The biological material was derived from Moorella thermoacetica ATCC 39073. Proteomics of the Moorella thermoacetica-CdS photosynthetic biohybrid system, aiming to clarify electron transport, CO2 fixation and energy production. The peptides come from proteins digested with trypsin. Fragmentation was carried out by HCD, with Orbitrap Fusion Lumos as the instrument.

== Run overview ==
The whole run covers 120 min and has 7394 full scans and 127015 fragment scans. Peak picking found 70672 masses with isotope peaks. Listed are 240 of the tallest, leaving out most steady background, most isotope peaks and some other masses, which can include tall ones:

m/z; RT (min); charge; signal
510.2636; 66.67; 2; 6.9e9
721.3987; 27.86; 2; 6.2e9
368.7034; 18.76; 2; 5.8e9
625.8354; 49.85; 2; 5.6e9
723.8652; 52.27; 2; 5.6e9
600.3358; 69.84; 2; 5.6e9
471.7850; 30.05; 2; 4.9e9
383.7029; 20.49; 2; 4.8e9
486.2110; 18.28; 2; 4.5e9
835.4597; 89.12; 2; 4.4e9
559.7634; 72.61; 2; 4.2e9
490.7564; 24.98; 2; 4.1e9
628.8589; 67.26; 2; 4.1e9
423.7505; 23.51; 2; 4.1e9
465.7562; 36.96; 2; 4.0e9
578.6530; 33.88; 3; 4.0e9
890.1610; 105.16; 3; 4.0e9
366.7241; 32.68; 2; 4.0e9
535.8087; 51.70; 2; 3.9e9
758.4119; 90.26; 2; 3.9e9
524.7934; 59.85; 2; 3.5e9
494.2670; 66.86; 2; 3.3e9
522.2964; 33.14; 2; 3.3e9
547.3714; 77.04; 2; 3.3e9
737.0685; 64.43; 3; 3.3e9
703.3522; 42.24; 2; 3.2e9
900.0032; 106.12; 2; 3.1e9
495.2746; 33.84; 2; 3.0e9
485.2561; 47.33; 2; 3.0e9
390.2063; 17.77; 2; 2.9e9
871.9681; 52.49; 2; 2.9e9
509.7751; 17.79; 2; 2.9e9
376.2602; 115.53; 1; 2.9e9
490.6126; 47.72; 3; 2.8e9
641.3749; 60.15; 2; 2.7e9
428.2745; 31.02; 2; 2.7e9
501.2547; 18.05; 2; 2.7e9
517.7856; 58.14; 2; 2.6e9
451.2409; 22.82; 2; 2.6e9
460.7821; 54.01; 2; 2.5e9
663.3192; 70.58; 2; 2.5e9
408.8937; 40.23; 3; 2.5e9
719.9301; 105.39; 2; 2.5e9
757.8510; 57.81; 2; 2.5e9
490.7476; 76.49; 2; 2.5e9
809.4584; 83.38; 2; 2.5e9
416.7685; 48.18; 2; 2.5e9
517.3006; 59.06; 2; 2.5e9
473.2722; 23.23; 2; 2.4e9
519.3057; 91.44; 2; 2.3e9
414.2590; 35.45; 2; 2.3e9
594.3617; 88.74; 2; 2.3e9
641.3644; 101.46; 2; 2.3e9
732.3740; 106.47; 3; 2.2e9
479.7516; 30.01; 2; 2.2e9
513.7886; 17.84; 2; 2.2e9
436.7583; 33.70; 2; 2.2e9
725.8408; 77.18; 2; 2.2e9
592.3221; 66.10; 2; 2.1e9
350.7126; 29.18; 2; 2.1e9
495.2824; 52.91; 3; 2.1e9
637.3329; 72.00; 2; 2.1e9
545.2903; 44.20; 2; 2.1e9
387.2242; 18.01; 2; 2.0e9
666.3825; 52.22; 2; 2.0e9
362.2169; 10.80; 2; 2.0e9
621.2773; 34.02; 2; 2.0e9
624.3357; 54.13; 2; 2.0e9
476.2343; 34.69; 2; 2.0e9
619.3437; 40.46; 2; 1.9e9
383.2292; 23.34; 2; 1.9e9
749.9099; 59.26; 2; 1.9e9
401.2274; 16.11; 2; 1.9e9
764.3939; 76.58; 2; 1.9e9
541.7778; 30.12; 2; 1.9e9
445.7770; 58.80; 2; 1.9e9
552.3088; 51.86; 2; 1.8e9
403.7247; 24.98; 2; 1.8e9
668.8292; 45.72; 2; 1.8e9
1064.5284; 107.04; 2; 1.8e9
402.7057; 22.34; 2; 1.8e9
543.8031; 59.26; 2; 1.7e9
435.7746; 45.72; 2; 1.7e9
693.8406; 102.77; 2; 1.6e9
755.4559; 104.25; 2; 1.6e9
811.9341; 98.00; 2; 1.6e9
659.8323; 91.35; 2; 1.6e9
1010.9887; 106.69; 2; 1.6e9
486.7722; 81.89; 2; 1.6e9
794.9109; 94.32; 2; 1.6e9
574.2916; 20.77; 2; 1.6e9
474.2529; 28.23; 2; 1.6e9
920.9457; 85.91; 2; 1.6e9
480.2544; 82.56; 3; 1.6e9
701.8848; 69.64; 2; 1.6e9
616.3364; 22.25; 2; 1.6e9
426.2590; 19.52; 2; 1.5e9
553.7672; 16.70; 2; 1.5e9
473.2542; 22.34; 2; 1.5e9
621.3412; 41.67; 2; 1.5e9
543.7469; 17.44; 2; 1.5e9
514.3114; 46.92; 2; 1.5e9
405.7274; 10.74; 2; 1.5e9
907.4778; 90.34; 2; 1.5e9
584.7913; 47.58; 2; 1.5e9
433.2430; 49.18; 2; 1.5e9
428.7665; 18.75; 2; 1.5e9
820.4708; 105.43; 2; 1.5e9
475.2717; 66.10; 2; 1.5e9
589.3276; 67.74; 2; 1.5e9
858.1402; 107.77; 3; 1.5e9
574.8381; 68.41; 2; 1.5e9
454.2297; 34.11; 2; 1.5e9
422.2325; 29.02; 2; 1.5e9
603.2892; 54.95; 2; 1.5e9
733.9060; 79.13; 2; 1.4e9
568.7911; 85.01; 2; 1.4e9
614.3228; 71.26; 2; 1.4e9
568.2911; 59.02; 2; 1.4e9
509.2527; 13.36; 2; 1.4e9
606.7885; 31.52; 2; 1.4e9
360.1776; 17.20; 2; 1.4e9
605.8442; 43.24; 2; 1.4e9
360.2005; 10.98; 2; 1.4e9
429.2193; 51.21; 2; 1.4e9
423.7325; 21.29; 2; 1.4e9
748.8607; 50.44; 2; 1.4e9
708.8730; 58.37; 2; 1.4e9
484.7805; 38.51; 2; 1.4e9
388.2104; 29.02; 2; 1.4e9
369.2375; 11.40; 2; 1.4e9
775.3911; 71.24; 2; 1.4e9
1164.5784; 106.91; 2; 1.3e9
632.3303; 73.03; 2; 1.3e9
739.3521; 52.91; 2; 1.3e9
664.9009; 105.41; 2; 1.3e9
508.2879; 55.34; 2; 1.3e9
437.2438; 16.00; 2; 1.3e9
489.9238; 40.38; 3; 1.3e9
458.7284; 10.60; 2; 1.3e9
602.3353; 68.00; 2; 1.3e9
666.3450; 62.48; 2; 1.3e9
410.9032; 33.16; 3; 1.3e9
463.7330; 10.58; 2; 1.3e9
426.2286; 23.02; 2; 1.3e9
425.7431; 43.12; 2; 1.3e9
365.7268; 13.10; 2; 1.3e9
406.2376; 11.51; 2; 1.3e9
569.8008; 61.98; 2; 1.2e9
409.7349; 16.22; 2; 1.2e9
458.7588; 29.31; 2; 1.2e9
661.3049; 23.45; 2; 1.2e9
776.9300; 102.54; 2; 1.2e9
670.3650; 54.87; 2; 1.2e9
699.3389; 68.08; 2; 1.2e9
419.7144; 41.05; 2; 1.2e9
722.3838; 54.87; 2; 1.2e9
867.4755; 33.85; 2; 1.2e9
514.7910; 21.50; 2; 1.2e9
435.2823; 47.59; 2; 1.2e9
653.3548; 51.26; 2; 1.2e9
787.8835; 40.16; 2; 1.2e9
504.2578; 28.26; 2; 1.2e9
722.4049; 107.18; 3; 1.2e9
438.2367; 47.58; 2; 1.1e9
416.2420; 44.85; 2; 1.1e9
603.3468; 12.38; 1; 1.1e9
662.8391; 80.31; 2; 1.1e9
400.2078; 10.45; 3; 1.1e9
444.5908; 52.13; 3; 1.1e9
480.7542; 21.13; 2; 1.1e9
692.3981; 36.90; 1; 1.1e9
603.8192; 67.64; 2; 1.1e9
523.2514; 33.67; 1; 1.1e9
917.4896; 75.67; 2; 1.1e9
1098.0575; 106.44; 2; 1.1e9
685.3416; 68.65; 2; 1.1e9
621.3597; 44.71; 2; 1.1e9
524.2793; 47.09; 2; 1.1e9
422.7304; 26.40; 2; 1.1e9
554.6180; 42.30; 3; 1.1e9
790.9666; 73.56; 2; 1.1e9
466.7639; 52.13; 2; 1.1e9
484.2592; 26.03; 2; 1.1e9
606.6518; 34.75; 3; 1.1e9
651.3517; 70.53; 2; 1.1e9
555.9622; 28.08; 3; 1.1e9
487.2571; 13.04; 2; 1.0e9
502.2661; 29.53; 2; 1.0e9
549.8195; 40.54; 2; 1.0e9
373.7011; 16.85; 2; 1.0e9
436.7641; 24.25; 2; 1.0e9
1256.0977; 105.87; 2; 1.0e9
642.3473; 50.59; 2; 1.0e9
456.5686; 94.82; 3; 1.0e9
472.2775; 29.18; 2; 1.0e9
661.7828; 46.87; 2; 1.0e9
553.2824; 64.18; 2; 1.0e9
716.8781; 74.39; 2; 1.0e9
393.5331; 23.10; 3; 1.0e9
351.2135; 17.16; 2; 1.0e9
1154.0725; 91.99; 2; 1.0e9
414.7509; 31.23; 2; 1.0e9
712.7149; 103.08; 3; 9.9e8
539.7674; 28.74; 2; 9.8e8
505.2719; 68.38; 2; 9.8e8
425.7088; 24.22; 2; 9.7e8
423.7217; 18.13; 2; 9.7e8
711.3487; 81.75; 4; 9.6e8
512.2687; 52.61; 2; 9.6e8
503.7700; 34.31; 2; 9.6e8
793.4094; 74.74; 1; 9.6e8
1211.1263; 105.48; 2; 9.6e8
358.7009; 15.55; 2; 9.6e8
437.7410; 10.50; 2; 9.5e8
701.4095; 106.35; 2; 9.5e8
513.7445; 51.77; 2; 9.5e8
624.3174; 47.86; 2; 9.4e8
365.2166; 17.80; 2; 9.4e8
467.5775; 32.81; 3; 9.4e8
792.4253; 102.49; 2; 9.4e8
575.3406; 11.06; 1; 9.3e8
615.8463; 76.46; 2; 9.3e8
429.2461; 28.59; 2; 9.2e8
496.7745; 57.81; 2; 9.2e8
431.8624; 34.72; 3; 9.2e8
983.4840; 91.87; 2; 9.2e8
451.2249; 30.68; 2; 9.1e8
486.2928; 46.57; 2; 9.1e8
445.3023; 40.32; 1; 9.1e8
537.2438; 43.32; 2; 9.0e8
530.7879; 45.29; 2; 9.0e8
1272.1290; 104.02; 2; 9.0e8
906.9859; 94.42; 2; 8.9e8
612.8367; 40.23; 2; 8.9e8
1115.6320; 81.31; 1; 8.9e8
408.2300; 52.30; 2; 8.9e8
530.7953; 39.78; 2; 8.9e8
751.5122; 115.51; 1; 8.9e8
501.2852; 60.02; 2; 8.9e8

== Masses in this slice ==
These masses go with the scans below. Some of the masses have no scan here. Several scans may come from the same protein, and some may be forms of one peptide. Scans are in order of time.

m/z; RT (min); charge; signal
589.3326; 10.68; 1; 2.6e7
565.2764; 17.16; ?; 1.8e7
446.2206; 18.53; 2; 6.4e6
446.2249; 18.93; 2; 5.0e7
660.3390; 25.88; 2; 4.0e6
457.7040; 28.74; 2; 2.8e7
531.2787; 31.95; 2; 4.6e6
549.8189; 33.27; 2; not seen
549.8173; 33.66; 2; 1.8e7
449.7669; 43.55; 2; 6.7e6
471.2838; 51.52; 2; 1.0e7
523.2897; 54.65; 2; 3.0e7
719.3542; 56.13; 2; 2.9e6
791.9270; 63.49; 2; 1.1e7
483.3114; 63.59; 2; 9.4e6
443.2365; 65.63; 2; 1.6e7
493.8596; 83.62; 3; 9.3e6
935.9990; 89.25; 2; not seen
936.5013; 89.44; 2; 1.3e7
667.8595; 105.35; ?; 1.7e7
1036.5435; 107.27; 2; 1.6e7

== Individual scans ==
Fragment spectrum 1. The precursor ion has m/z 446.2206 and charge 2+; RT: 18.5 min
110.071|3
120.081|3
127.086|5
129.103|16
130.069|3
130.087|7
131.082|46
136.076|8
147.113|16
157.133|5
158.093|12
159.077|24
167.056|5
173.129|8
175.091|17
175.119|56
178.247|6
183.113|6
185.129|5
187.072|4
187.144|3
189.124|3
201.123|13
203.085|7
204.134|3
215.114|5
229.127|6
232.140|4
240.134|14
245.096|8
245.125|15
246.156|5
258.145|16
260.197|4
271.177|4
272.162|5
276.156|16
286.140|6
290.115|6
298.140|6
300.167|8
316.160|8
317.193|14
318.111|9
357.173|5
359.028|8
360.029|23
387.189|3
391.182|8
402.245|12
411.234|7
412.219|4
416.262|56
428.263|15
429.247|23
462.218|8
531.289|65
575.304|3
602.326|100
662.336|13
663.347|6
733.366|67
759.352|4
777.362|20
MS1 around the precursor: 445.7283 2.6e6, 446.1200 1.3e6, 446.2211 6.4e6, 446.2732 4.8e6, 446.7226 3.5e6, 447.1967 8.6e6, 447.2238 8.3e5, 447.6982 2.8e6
Explained peaks: y1+ 175.119, y2+ 246.156, y3+ 317.193, y4+ 416.262, y5+ 531.289, y6+ 602.326, y7+ 733.366, b2+ 159.077, b3+ 290.115, y1-NH3+ 158.093, y2-NH3+ 229.127, y3-NH3+ 300.167, a2+ 131.082, AM-CO internal 175.091, AD internal 187.072, AM internal 203.085, ADV internal 286.140, MAD internal 318.111
Possible identities:
1) SAMADVAAR: 99%
Likely co-fragmented peptide: IDSLADEK, 2+, precursor 445.73. Ions: y1+ 147.113, y2+ 276.156, y3+ 391.182, y4+ 462.218, y5+ 575.304, y6+ 662.336, y7+ 777.362

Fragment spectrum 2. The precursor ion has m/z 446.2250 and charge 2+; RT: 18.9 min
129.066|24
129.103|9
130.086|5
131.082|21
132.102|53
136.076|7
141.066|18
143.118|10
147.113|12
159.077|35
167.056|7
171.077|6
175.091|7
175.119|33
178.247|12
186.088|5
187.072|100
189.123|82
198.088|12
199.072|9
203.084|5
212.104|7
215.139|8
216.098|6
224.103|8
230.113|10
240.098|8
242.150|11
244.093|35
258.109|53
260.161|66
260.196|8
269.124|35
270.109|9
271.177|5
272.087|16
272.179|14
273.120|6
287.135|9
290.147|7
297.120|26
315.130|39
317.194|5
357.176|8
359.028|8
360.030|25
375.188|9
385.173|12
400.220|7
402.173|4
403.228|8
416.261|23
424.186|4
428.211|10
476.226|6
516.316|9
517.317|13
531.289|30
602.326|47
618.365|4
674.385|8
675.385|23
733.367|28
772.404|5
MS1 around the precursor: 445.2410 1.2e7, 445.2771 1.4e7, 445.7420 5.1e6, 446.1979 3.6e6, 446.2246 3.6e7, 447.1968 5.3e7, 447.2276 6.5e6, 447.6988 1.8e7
The same precursor as scan 1 and at about the same time. The peaks in common include that scan's b2+, y1+, y3+, y4+, y5+, y6+ and y7+.
Explained peaks: y1+ 175.119, y3+ 317.194, y4+ 416.261, y5+ 531.289, y6+ 602.326, y7+ 733.367, b2+ 159.077, b2-H2O+ 141.066, a2+ 131.082, VAA internal 242.150, ADVA internal 357.176
Possible identities:
1) SAMADVAAR: 90%

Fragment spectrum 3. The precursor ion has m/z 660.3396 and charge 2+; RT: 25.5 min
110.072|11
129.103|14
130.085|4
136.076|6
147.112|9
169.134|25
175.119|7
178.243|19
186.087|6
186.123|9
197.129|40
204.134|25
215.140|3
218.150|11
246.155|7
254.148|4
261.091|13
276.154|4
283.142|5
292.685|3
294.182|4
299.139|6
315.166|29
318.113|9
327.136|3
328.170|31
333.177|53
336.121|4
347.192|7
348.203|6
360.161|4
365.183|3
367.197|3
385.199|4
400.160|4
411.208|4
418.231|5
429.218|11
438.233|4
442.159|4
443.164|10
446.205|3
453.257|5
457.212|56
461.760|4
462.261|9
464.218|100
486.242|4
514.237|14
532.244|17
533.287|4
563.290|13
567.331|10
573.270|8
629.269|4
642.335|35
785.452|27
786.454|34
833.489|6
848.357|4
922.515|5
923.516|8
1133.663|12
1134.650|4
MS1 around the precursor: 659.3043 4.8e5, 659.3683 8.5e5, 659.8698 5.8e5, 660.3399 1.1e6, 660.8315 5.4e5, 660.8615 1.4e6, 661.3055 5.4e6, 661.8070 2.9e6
Explained peaks: none made
Possible identities: no confident match

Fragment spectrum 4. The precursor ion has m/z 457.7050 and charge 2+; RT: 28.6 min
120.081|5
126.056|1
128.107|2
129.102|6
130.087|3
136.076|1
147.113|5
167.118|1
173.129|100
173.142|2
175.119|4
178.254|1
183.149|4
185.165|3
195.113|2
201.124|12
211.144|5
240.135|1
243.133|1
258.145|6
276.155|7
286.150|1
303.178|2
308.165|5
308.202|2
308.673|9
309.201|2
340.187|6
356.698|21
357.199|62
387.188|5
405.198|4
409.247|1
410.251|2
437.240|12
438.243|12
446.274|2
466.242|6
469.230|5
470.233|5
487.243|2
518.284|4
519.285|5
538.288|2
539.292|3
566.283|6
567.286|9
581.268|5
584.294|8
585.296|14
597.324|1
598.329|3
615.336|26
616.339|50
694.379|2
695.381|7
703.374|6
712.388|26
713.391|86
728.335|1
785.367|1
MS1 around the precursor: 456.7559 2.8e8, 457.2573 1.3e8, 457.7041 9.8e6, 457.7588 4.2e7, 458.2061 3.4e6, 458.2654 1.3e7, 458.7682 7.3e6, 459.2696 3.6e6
Explained peaks: y1+ 175.119, y2+ 303.178, y3+ 466.242, y4+ 581.268, y5+ 728.335, y2-NH3+ 286.150, Imm-F 120.081, Imm-Y 136.076
Possible identities:
1) EGFDYQR: 90%
Likely co-fragmented peptide: SLPPLEEK, 2+, precursor 456.76. Ions: y1+ 147.113, b2+ 201.124, y2+ 276.155, y3+ 405.198, y4+ 518.284, y5+ 615.336, y6+ 712.388

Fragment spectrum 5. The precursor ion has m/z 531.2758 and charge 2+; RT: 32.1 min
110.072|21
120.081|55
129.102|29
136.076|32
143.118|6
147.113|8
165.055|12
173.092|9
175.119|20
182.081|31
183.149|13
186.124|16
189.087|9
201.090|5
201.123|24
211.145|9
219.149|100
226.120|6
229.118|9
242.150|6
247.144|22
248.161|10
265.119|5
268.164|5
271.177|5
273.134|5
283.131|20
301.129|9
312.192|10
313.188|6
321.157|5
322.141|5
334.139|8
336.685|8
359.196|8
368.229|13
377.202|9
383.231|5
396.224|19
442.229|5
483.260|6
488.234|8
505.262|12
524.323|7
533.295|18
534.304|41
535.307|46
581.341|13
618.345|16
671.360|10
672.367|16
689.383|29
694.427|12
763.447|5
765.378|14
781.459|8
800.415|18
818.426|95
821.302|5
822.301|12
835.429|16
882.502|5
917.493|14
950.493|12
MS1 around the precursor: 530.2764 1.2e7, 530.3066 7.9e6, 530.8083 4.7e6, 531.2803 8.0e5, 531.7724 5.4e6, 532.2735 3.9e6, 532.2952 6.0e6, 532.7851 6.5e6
Explained peaks: none made
Possible identities: unidentified

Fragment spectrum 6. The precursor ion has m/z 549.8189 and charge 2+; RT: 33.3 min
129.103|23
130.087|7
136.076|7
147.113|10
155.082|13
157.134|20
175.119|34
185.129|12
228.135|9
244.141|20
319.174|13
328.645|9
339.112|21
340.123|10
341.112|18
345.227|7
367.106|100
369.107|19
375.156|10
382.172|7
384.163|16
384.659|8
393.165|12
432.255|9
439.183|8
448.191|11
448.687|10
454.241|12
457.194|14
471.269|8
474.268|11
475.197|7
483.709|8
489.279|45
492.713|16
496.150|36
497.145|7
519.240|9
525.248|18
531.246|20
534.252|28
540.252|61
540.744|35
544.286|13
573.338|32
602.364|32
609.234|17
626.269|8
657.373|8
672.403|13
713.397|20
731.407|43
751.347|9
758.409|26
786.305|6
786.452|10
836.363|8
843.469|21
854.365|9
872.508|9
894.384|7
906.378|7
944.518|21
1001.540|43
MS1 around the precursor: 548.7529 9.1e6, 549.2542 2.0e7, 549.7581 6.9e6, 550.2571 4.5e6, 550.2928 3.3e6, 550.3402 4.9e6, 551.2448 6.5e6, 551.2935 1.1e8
Explained peaks: y1+ 175.119, y5+ 544.286, y6+ 657.373, y7+ 758.409, b3+ 228.135, a2+ 129.103
Possible identities:
1) VGAITIGQSPR: 90%

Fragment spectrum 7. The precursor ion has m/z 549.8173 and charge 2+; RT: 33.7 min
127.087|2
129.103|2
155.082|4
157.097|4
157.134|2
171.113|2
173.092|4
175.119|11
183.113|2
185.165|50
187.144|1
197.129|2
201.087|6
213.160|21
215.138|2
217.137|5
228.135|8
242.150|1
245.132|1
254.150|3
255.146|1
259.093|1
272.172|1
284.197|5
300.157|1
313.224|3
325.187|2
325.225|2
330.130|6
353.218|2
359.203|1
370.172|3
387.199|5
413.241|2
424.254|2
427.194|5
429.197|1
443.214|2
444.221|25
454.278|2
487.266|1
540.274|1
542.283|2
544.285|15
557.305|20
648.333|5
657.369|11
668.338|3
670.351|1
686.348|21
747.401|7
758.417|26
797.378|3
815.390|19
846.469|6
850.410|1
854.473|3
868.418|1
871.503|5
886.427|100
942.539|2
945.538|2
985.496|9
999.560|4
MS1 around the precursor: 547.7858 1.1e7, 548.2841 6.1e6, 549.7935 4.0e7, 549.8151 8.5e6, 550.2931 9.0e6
Same precursor as scan 6 and at about the same time. Shared peaks include scan 6's b3+, y1+, y5+, y6+ and y7+.
Explained peaks: y1+ 175.119, y2+ 272.172, y3+ 359.203, y4+ 487.266, y5+ 544.285, y6+ 657.369, y7+ 758.417, y8+ 871.503, y9+ 942.539, y10+ 999.560, b2+ 157.097, b3+ 228.135, y2-NH3+ 255.146, y8-NH3+ 854.473, b5-H2O+ 424.254, a2+ 129.103, GAI internal 242.150, GQSP internal 370.172
Possible identities:
1) VGAITIGQSPR: 99%
Likely co-fragmented peptide: LVAEEIGPDR, 2+, precursor 549.79. Ions: b2+ 213.160, b3+ 284.197, y3+ 387.199, b4+ 413.241, y4+ 444.221, b5+ 542.283, y5+ 557.305, y6+ 686.348, y7+ 815.390, y8+ 886.427, y9+ 985.496

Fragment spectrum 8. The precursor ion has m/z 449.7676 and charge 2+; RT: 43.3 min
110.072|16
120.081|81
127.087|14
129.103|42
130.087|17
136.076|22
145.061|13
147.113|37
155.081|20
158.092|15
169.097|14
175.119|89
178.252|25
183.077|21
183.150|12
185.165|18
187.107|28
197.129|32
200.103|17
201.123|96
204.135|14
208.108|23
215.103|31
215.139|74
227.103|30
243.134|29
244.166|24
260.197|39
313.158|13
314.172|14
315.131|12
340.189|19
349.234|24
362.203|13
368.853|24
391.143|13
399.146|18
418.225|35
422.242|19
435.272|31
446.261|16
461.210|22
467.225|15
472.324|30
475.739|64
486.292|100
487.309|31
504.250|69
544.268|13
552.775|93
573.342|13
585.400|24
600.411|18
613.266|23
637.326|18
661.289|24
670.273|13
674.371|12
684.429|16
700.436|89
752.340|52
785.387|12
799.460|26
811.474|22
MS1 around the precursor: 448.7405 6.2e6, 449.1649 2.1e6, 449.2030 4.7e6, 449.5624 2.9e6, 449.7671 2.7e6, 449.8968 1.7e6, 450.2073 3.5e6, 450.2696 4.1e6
Explained peaks: y1+ 147.113, y2+ 260.197, y4+ 486.292, y6+ 684.429, y7+ 799.460, b2+ 215.103, b3+ 314.172, y1-H2O+ 129.103, y1-NH3+ 130.087, a2+ 187.107
Possible identities:
1) VDVVPEIK: 99%

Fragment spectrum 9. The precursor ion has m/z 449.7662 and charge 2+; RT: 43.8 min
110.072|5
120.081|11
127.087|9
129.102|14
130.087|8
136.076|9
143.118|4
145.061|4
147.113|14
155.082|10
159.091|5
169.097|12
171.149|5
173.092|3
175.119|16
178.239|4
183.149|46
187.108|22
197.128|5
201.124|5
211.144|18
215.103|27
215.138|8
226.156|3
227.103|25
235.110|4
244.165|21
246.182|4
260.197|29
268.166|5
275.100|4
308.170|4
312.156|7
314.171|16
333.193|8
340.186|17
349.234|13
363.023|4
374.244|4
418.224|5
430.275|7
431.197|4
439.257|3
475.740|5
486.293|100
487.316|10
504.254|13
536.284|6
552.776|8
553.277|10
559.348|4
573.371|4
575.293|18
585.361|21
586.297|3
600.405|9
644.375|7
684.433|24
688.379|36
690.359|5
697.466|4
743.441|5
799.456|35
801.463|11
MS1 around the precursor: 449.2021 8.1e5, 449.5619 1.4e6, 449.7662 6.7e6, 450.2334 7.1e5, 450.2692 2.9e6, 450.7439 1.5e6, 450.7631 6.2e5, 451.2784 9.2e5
Same precursor as scan 8. The peaks in common include that scan's b2+, b3+, y1+, y2+, y4+, y6+ and y7+.
Explained peaks: y1+ 147.113, y2+ 260.197, y4+ 486.293, y5+ 585.361, y6+ 684.433, y7+ 799.456, b2+ 215.103, b3+ 314.171, y1-H2O+ 129.102, y1-NH3+ 130.087, a2+ 187.108, PEI internal 340.186, VPEI internal 439.257
Possible identities:
1) VDVVPEIK: 99%

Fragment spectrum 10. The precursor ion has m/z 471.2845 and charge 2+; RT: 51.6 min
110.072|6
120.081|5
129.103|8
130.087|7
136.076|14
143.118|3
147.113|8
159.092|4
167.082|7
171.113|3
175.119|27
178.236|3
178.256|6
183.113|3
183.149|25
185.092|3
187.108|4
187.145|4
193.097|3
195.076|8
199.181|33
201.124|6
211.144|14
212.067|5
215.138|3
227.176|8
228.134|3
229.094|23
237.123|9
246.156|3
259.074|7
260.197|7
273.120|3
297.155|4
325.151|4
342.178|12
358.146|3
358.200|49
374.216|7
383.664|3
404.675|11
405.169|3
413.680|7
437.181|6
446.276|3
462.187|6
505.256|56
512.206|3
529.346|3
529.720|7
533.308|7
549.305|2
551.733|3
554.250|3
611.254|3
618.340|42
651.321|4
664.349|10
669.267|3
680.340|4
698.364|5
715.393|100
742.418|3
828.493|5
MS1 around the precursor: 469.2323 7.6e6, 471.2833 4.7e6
Explained peaks: y1+ 175.119, y2+ 246.156, y3+ 374.216, y4+ 505.256, y5+ 618.340, y6+ 715.393, y6++ 358.200, b2+ 227.176, y6-NH3+ 698.364, a2+ 199.181, LP-CO internal 183.149, LP internal 211.144
Possible identities:
1) ILPLMQAR: 95%

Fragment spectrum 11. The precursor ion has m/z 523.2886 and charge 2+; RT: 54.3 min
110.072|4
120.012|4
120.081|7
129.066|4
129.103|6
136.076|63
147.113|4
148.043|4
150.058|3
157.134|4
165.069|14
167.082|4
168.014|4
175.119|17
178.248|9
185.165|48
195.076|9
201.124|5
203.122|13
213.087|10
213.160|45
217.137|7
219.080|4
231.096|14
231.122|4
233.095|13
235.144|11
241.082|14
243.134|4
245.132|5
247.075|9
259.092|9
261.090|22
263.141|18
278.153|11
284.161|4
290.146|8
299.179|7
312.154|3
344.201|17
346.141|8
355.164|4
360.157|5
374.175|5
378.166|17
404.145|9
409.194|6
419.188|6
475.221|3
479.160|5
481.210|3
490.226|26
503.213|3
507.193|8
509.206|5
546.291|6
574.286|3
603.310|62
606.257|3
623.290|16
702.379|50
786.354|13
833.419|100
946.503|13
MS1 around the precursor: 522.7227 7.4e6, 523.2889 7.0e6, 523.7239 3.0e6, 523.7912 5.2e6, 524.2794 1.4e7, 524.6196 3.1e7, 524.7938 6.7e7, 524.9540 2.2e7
Explained peaks: y1+ 175.119, y2+ 290.146, y3+ 419.188, y4+ 490.226, y5+ 603.310, y6+ 702.379, y7+ 833.419, y8+ 946.503, b2+ 213.160, b3+ 344.201, a2+ 185.165, LM-CO internal 217.137, LM internal 245.132
Possible identities:
1) VLMVLAEDR: 99%

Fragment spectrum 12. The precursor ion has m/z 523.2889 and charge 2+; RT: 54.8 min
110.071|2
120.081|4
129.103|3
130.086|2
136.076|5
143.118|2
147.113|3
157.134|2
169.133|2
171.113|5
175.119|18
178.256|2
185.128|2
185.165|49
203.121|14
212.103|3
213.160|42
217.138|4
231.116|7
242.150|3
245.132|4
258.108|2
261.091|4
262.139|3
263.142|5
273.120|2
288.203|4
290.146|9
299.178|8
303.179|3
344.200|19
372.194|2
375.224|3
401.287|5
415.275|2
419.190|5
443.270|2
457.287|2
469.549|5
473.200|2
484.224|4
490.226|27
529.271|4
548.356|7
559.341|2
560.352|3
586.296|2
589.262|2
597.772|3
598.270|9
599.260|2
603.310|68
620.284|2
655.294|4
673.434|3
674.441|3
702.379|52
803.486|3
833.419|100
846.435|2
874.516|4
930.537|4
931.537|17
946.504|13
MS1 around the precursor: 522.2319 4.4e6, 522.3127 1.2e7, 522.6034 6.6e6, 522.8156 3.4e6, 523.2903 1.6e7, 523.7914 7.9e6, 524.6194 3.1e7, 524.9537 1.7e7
Same precursor as scan 11 and at about the same time. Recurring here: that scan's y1+, y2+, y3+, y4+, y5+, y6+, y7+ and y8+.
Explained peaks: y1+ 175.119, y2+ 290.146, y3+ 419.190, y4+ 490.226, y5+ 603.310, y6+ 702.379, y7+ 833.419, y8+ 946.504, b2+ 213.160, b3+ 344.200, b4+ 443.270, y2-NH3+ 273.120, y4-NH3+ 473.200, a2+ 185.165, a4+ 415.275, LA-CO internal 157.134, LA internal 185.128, MV-CO internal 203.121, LM-CO internal 217.138, MV internal 231.116, LM internal 245.132, LMVL internal 457.287
Possible identities:
1) VLMVLAEDR: 99%

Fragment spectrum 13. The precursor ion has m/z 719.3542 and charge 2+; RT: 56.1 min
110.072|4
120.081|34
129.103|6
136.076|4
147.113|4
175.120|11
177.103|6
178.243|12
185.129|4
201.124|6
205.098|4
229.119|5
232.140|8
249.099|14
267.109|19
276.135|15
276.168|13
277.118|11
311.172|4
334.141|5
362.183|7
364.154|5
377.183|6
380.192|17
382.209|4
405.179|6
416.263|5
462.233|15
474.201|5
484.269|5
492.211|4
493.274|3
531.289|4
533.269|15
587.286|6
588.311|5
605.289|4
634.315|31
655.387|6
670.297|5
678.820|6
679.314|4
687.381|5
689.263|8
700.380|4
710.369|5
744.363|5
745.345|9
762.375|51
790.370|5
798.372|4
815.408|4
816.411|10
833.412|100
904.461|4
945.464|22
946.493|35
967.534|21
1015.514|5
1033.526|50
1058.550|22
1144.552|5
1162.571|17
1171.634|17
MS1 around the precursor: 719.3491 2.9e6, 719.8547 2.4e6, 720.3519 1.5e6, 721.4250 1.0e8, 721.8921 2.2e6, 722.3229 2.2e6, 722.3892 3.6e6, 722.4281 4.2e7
Explained peaks: y1+ 175.120, y2+ 276.168, y4+ 462.233, y5+ 533.269, y6+ 634.315, y7+ 762.375, y8+ 833.412, y9+ 946.493, y10+ 1033.526, y11+ 1162.571, b3+ 276.135, b4+ 405.179, b5+ 492.211, b6+ 605.289, y7-H2O+ 744.363, y7-NH3+ 745.345, y8-H2O+ 815.408, y10-H2O+ 1015.514, y11-H2O+ 1144.552, b5-H2O+ 474.201, b6-H2O+ 587.286, a4+ 377.183, GF-CO internal 177.103, LA internal 185.129, SL internal 201.124, GF internal 205.098, FE internal 277.118, GFE internal 334.141, Imm-F 120.081
Possible identities:
1) AGFESLAQTAGETR: 99%

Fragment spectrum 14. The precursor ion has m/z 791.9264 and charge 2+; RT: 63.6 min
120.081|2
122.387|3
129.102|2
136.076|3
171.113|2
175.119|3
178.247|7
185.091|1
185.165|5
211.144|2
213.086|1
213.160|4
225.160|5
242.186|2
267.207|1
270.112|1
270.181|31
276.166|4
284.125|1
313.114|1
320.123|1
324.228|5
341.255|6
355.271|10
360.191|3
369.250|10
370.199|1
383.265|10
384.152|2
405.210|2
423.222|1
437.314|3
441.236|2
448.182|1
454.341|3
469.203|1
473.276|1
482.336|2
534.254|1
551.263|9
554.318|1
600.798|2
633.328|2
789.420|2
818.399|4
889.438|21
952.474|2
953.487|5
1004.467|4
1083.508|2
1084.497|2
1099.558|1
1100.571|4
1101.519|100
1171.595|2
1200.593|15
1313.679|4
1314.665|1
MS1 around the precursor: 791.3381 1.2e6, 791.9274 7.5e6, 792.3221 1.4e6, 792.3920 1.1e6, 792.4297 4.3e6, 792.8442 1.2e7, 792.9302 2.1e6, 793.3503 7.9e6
Explained peaks: y1+ 175.119, y2+ 276.166, y3+ 405.210, y4+ 534.254, y5+ 633.328, y7+ 818.399, y8+ 889.438, y9+ 1004.467, y10+ 1101.519, y10++ 551.263, y11+ 1200.593, y11++ 600.798, y12+ 1313.679, b2+ 171.113, b3+ 270.181, b4+ 383.265, b5+ 482.336, y10-H2O+ 1083.508, y10-NH3+ 1084.497, a3+ 242.186, a4+ 355.271, a5+ 454.341, PD-CO internal 185.091, VI-CO internal 185.165, PD internal 213.086, VI internal 213.160, PDA internal 284.125, GVIV internal 369.250, PDAGQ internal 469.203
Possible identities:
1) LGVIVPDAGQVEETR: 99%

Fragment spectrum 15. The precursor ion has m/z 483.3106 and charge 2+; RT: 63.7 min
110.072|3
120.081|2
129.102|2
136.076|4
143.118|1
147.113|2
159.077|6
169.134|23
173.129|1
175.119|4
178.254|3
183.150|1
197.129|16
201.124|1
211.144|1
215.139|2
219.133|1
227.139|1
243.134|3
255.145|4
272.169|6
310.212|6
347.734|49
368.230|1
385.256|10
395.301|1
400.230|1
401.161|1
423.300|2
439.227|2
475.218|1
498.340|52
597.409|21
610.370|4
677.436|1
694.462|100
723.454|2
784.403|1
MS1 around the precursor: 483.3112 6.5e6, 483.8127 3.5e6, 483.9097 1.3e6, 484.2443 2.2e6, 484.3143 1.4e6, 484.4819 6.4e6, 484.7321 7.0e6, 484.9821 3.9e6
Explained peaks: y1+ 175.119, y2+ 272.169, y3+ 385.256, y4+ 498.340, y5+ 597.409, y6++ 347.734, b2+ 159.077, y2-NH3+ 255.145, y3-NH3+ 368.230, y6-NH3+ 677.436, PV-CO internal 169.134, IP-CO internal 183.150, PV internal 197.129, IP internal 211.144, IPV internal 310.212, IPVI internal 423.300
Possible identities:
1) TGIPVILPR: 99%

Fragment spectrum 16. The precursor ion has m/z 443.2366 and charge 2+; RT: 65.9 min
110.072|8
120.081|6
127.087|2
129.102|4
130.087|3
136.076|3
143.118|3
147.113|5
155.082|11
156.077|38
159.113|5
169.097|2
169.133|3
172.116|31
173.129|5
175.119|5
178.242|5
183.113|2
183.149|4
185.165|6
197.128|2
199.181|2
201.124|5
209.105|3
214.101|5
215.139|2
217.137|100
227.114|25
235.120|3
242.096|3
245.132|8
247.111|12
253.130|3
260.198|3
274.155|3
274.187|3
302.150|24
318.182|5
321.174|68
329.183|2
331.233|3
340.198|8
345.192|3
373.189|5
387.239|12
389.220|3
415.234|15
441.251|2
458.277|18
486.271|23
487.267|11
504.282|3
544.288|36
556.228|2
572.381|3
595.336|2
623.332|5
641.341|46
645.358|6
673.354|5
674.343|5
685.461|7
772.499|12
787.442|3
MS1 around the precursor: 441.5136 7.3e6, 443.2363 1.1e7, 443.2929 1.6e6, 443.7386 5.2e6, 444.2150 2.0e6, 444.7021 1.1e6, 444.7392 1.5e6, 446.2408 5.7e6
Explained peaks: y1+ 156.077, y2+ 227.114, y3+ 340.198, y4+ 487.267, y5+ 544.288, y6+ 641.341, y6++ 321.174, b2+ 245.132, y2-H2O+ 209.105, a2+ 217.137, PG-CO internal 127.087, PG internal 155.082, PGF internal 302.150, GFL internal 318.182, GFLA internal 389.220, IPGF internal 415.234, PGFLA internal 486.271, Imm-H 110.072, Imm-F 120.081
Possible identities:
1) MIPGFLAH: 99%

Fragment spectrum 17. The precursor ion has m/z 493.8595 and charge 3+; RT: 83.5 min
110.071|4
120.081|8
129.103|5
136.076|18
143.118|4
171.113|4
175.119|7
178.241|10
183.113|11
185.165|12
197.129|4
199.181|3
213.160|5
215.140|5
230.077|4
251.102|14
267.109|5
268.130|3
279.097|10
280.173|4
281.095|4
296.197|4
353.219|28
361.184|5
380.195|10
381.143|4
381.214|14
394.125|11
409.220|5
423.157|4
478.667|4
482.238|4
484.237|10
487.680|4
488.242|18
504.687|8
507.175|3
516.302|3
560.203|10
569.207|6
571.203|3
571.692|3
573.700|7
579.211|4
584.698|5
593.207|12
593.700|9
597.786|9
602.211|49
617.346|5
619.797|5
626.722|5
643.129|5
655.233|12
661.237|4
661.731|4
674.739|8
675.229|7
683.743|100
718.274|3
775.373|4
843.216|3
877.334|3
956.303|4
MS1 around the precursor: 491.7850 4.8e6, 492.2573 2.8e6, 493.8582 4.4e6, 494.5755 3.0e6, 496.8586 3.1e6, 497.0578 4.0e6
Explained peaks: none made
Possible identities: not identified

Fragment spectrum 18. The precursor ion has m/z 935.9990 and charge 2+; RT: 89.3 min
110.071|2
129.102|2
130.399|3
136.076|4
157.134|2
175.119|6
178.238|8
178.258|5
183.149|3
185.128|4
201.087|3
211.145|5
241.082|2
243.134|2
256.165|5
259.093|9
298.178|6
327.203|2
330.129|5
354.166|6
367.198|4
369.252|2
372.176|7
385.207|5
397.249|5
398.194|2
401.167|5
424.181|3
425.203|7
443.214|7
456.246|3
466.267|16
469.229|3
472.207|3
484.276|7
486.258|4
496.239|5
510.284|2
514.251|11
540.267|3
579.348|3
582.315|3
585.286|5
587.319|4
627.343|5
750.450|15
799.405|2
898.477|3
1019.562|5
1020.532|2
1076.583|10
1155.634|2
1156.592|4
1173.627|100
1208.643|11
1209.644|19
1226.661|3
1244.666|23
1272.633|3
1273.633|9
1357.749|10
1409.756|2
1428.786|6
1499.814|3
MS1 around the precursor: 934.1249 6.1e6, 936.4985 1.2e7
Explained peaks: y1+ 175.119, y6+ 750.450, y9+ 1019.562, y9++ 510.284, y10+ 1076.583, y11+ 1173.627, y11++ 587.319, y12+ 1244.666, y13+ 1357.749, y14+ 1428.786, y15+ 1499.814, b2+ 259.093, b3+ 372.176, b4+ 443.214, b5+ 514.251, y11-NH3+ 1156.592, y12-H2O+ 1226.661, b2-H2O+ 241.082, b3-H2O+ 354.166, b4-H2O+ 425.203, b5-H2O+ 496.239, a5+ 486.258, IA-CO internal 157.134, IA internal 185.128, EI internal 243.134, IAA internal 256.165, AALA internal 327.203, IAAL internal 369.252, EIAA internal 385.207, PGPGD internal 424.181, Imm-Y 136.076
Possible identities:
1) EEIAALAPGPGDYVLVTR: 99%

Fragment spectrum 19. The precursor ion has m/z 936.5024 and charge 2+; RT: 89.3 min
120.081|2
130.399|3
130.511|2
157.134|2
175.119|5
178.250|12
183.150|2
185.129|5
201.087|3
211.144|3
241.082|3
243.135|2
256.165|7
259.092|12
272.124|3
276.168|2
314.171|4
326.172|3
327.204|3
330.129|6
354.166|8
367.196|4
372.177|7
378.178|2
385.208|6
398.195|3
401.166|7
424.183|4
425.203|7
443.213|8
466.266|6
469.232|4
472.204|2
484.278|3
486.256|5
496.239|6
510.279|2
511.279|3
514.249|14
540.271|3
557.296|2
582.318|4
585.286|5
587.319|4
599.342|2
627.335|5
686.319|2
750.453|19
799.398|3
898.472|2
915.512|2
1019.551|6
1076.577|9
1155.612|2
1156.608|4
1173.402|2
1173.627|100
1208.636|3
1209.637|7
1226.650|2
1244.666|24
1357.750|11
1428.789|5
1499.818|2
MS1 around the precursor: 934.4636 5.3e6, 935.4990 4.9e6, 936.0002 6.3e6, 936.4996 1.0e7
Explained peaks: y1+ 175.119, y2+ 276.168, y6+ 750.453, y9+ 1019.551, y9++ 510.279, y10+ 1076.577, y11+ 1173.627, y11++ 587.319, y12+ 1244.666, y13+ 1357.750, y14+ 1428.789, y15+ 1499.818, b2+ 259.092, b3+ 372.177, b4+ 443.213, b5+ 514.249, b6+ 627.335, y11-H2O+ 1155.612, y11-NH3+ 1156.608, y12-H2O+ 1226.650, b2-H2O+ 241.082, b3-H2O+ 354.166, b4-H2O+ 425.203, b5-H2O+ 496.239, a5+ 486.256, a6+ 599.342, IA-CO internal 157.134, IA internal 185.129, EI internal 243.135, IAA internal 256.165, EIA internal 314.171, AALA internal 327.204, EIAA internal 385.208, PGPGD internal 424.183
Possible identities:
1) EEIAALAPGPGDYVLVTR as its M+1 isotope: 99%

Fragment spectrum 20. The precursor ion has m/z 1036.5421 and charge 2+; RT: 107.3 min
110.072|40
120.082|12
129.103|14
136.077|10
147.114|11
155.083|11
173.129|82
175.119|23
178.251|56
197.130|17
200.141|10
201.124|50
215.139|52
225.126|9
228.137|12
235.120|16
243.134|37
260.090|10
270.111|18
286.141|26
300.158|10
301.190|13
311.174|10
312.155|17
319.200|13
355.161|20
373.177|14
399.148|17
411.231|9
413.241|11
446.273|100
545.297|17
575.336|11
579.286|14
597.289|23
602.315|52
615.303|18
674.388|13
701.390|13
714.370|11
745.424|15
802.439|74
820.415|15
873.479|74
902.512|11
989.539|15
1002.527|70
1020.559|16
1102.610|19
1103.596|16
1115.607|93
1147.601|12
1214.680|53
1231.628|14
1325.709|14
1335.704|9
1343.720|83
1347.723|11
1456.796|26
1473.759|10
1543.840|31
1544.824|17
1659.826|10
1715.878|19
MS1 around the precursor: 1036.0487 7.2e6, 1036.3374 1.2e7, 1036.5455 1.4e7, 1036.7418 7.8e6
Explained peaks: y1+ 175.119, y4+ 446.273, y6+ 674.388, y7+ 745.424, y8+ 802.439, y9+ 873.479, y10+ 1002.527, y11+ 1115.607, y12+ 1214.680, y13+ 1343.720, y14+ 1456.796, y15+ 1543.840, y17+ 1715.878, b2+ 243.134, b4+ 413.241, b6+ 615.303, y13-H2O+ 1325.709, b2-H2O+ 225.126, b6-H2O+ 597.289, a2+ 215.139, SI-CO internal 173.129, SI internal 201.124, GDS internal 260.090, LGD internal 286.141, ALD internal 300.158
Possible identities:
1) EILGDSIEVLEAGALDGLTR as its M+1 isotope: 90%

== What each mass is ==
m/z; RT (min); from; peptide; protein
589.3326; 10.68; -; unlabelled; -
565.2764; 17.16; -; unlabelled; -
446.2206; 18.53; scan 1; SAMADVAAR; Amino acid/polyamine/organocation transporter, APC superfamily (Q2RM45)
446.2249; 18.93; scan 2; SAMADVAAR; Amino acid/polyamine/organocation transporter, APC superfamily (Q2RM45)
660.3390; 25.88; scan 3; unlabelled; -
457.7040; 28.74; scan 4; EGFDYQR; Amino acid/polyamine/organocation transporter, APC superfamily (Q2RM45)
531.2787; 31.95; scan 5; unlabelled; -
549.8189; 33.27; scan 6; VGAITIGQSPR; AroM (Q2RLZ2)
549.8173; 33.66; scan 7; VGAITIGQSPR; AroM (Q2RLZ2)
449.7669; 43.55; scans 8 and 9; VDVVPEIK; AroM (Q2RLZ2)
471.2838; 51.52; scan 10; ILPLMQAR; AroM (Q2RLZ2)
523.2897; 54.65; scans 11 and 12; VLMVLAEDR; Amino acid/polyamine/organocation transporter, APC superfamily (Q2RM45)
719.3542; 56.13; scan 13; AGFESLAQTAGETR; Amino acid/polyamine/organocation transporter, APC superfamily (Q2RM45)
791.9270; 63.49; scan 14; LGVIVPDAGQVEETR; AroM (Q2RLZ2)
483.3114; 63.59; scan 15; TGIPVILPR; AroM (Q2RLZ2)
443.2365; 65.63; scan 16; MIPGFLAH; Amino acid/polyamine/organocation transporter, APC superfamily (Q2RM45)
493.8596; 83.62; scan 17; unlabelled; -
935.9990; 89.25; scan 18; EEIAALAPGPGDYVLVTR; AroM (Q2RLZ2)
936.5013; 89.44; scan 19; EEIAALAPGPGDYVLVTR as its M+1 isotope; AroM (Q2RLZ2)
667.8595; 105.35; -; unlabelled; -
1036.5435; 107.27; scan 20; EILGDSIEVLEAGALDGLTR as its M+1 isotope; AroM (Q2RLZ2)

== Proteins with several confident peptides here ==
- Scans 1, 2, 4, 11, 12, 13 and 16: 5 peptides of Amino acid/polyamine/organocation transporter, APC superfamily (Moth_0156, Q2RM45). These scans cover residues 213-226, 268-276, 308-324 and 444-450 of its 462 residues.
- Scans 6, 7, 8, 9, 10, 14, 15, 18, 19 and 20: 7 peptides of AroM (Moth_0212, Q2RLZ2). These scans cover residues 5-61, 75-82, 131-145 and 203-211 of its 223 residues.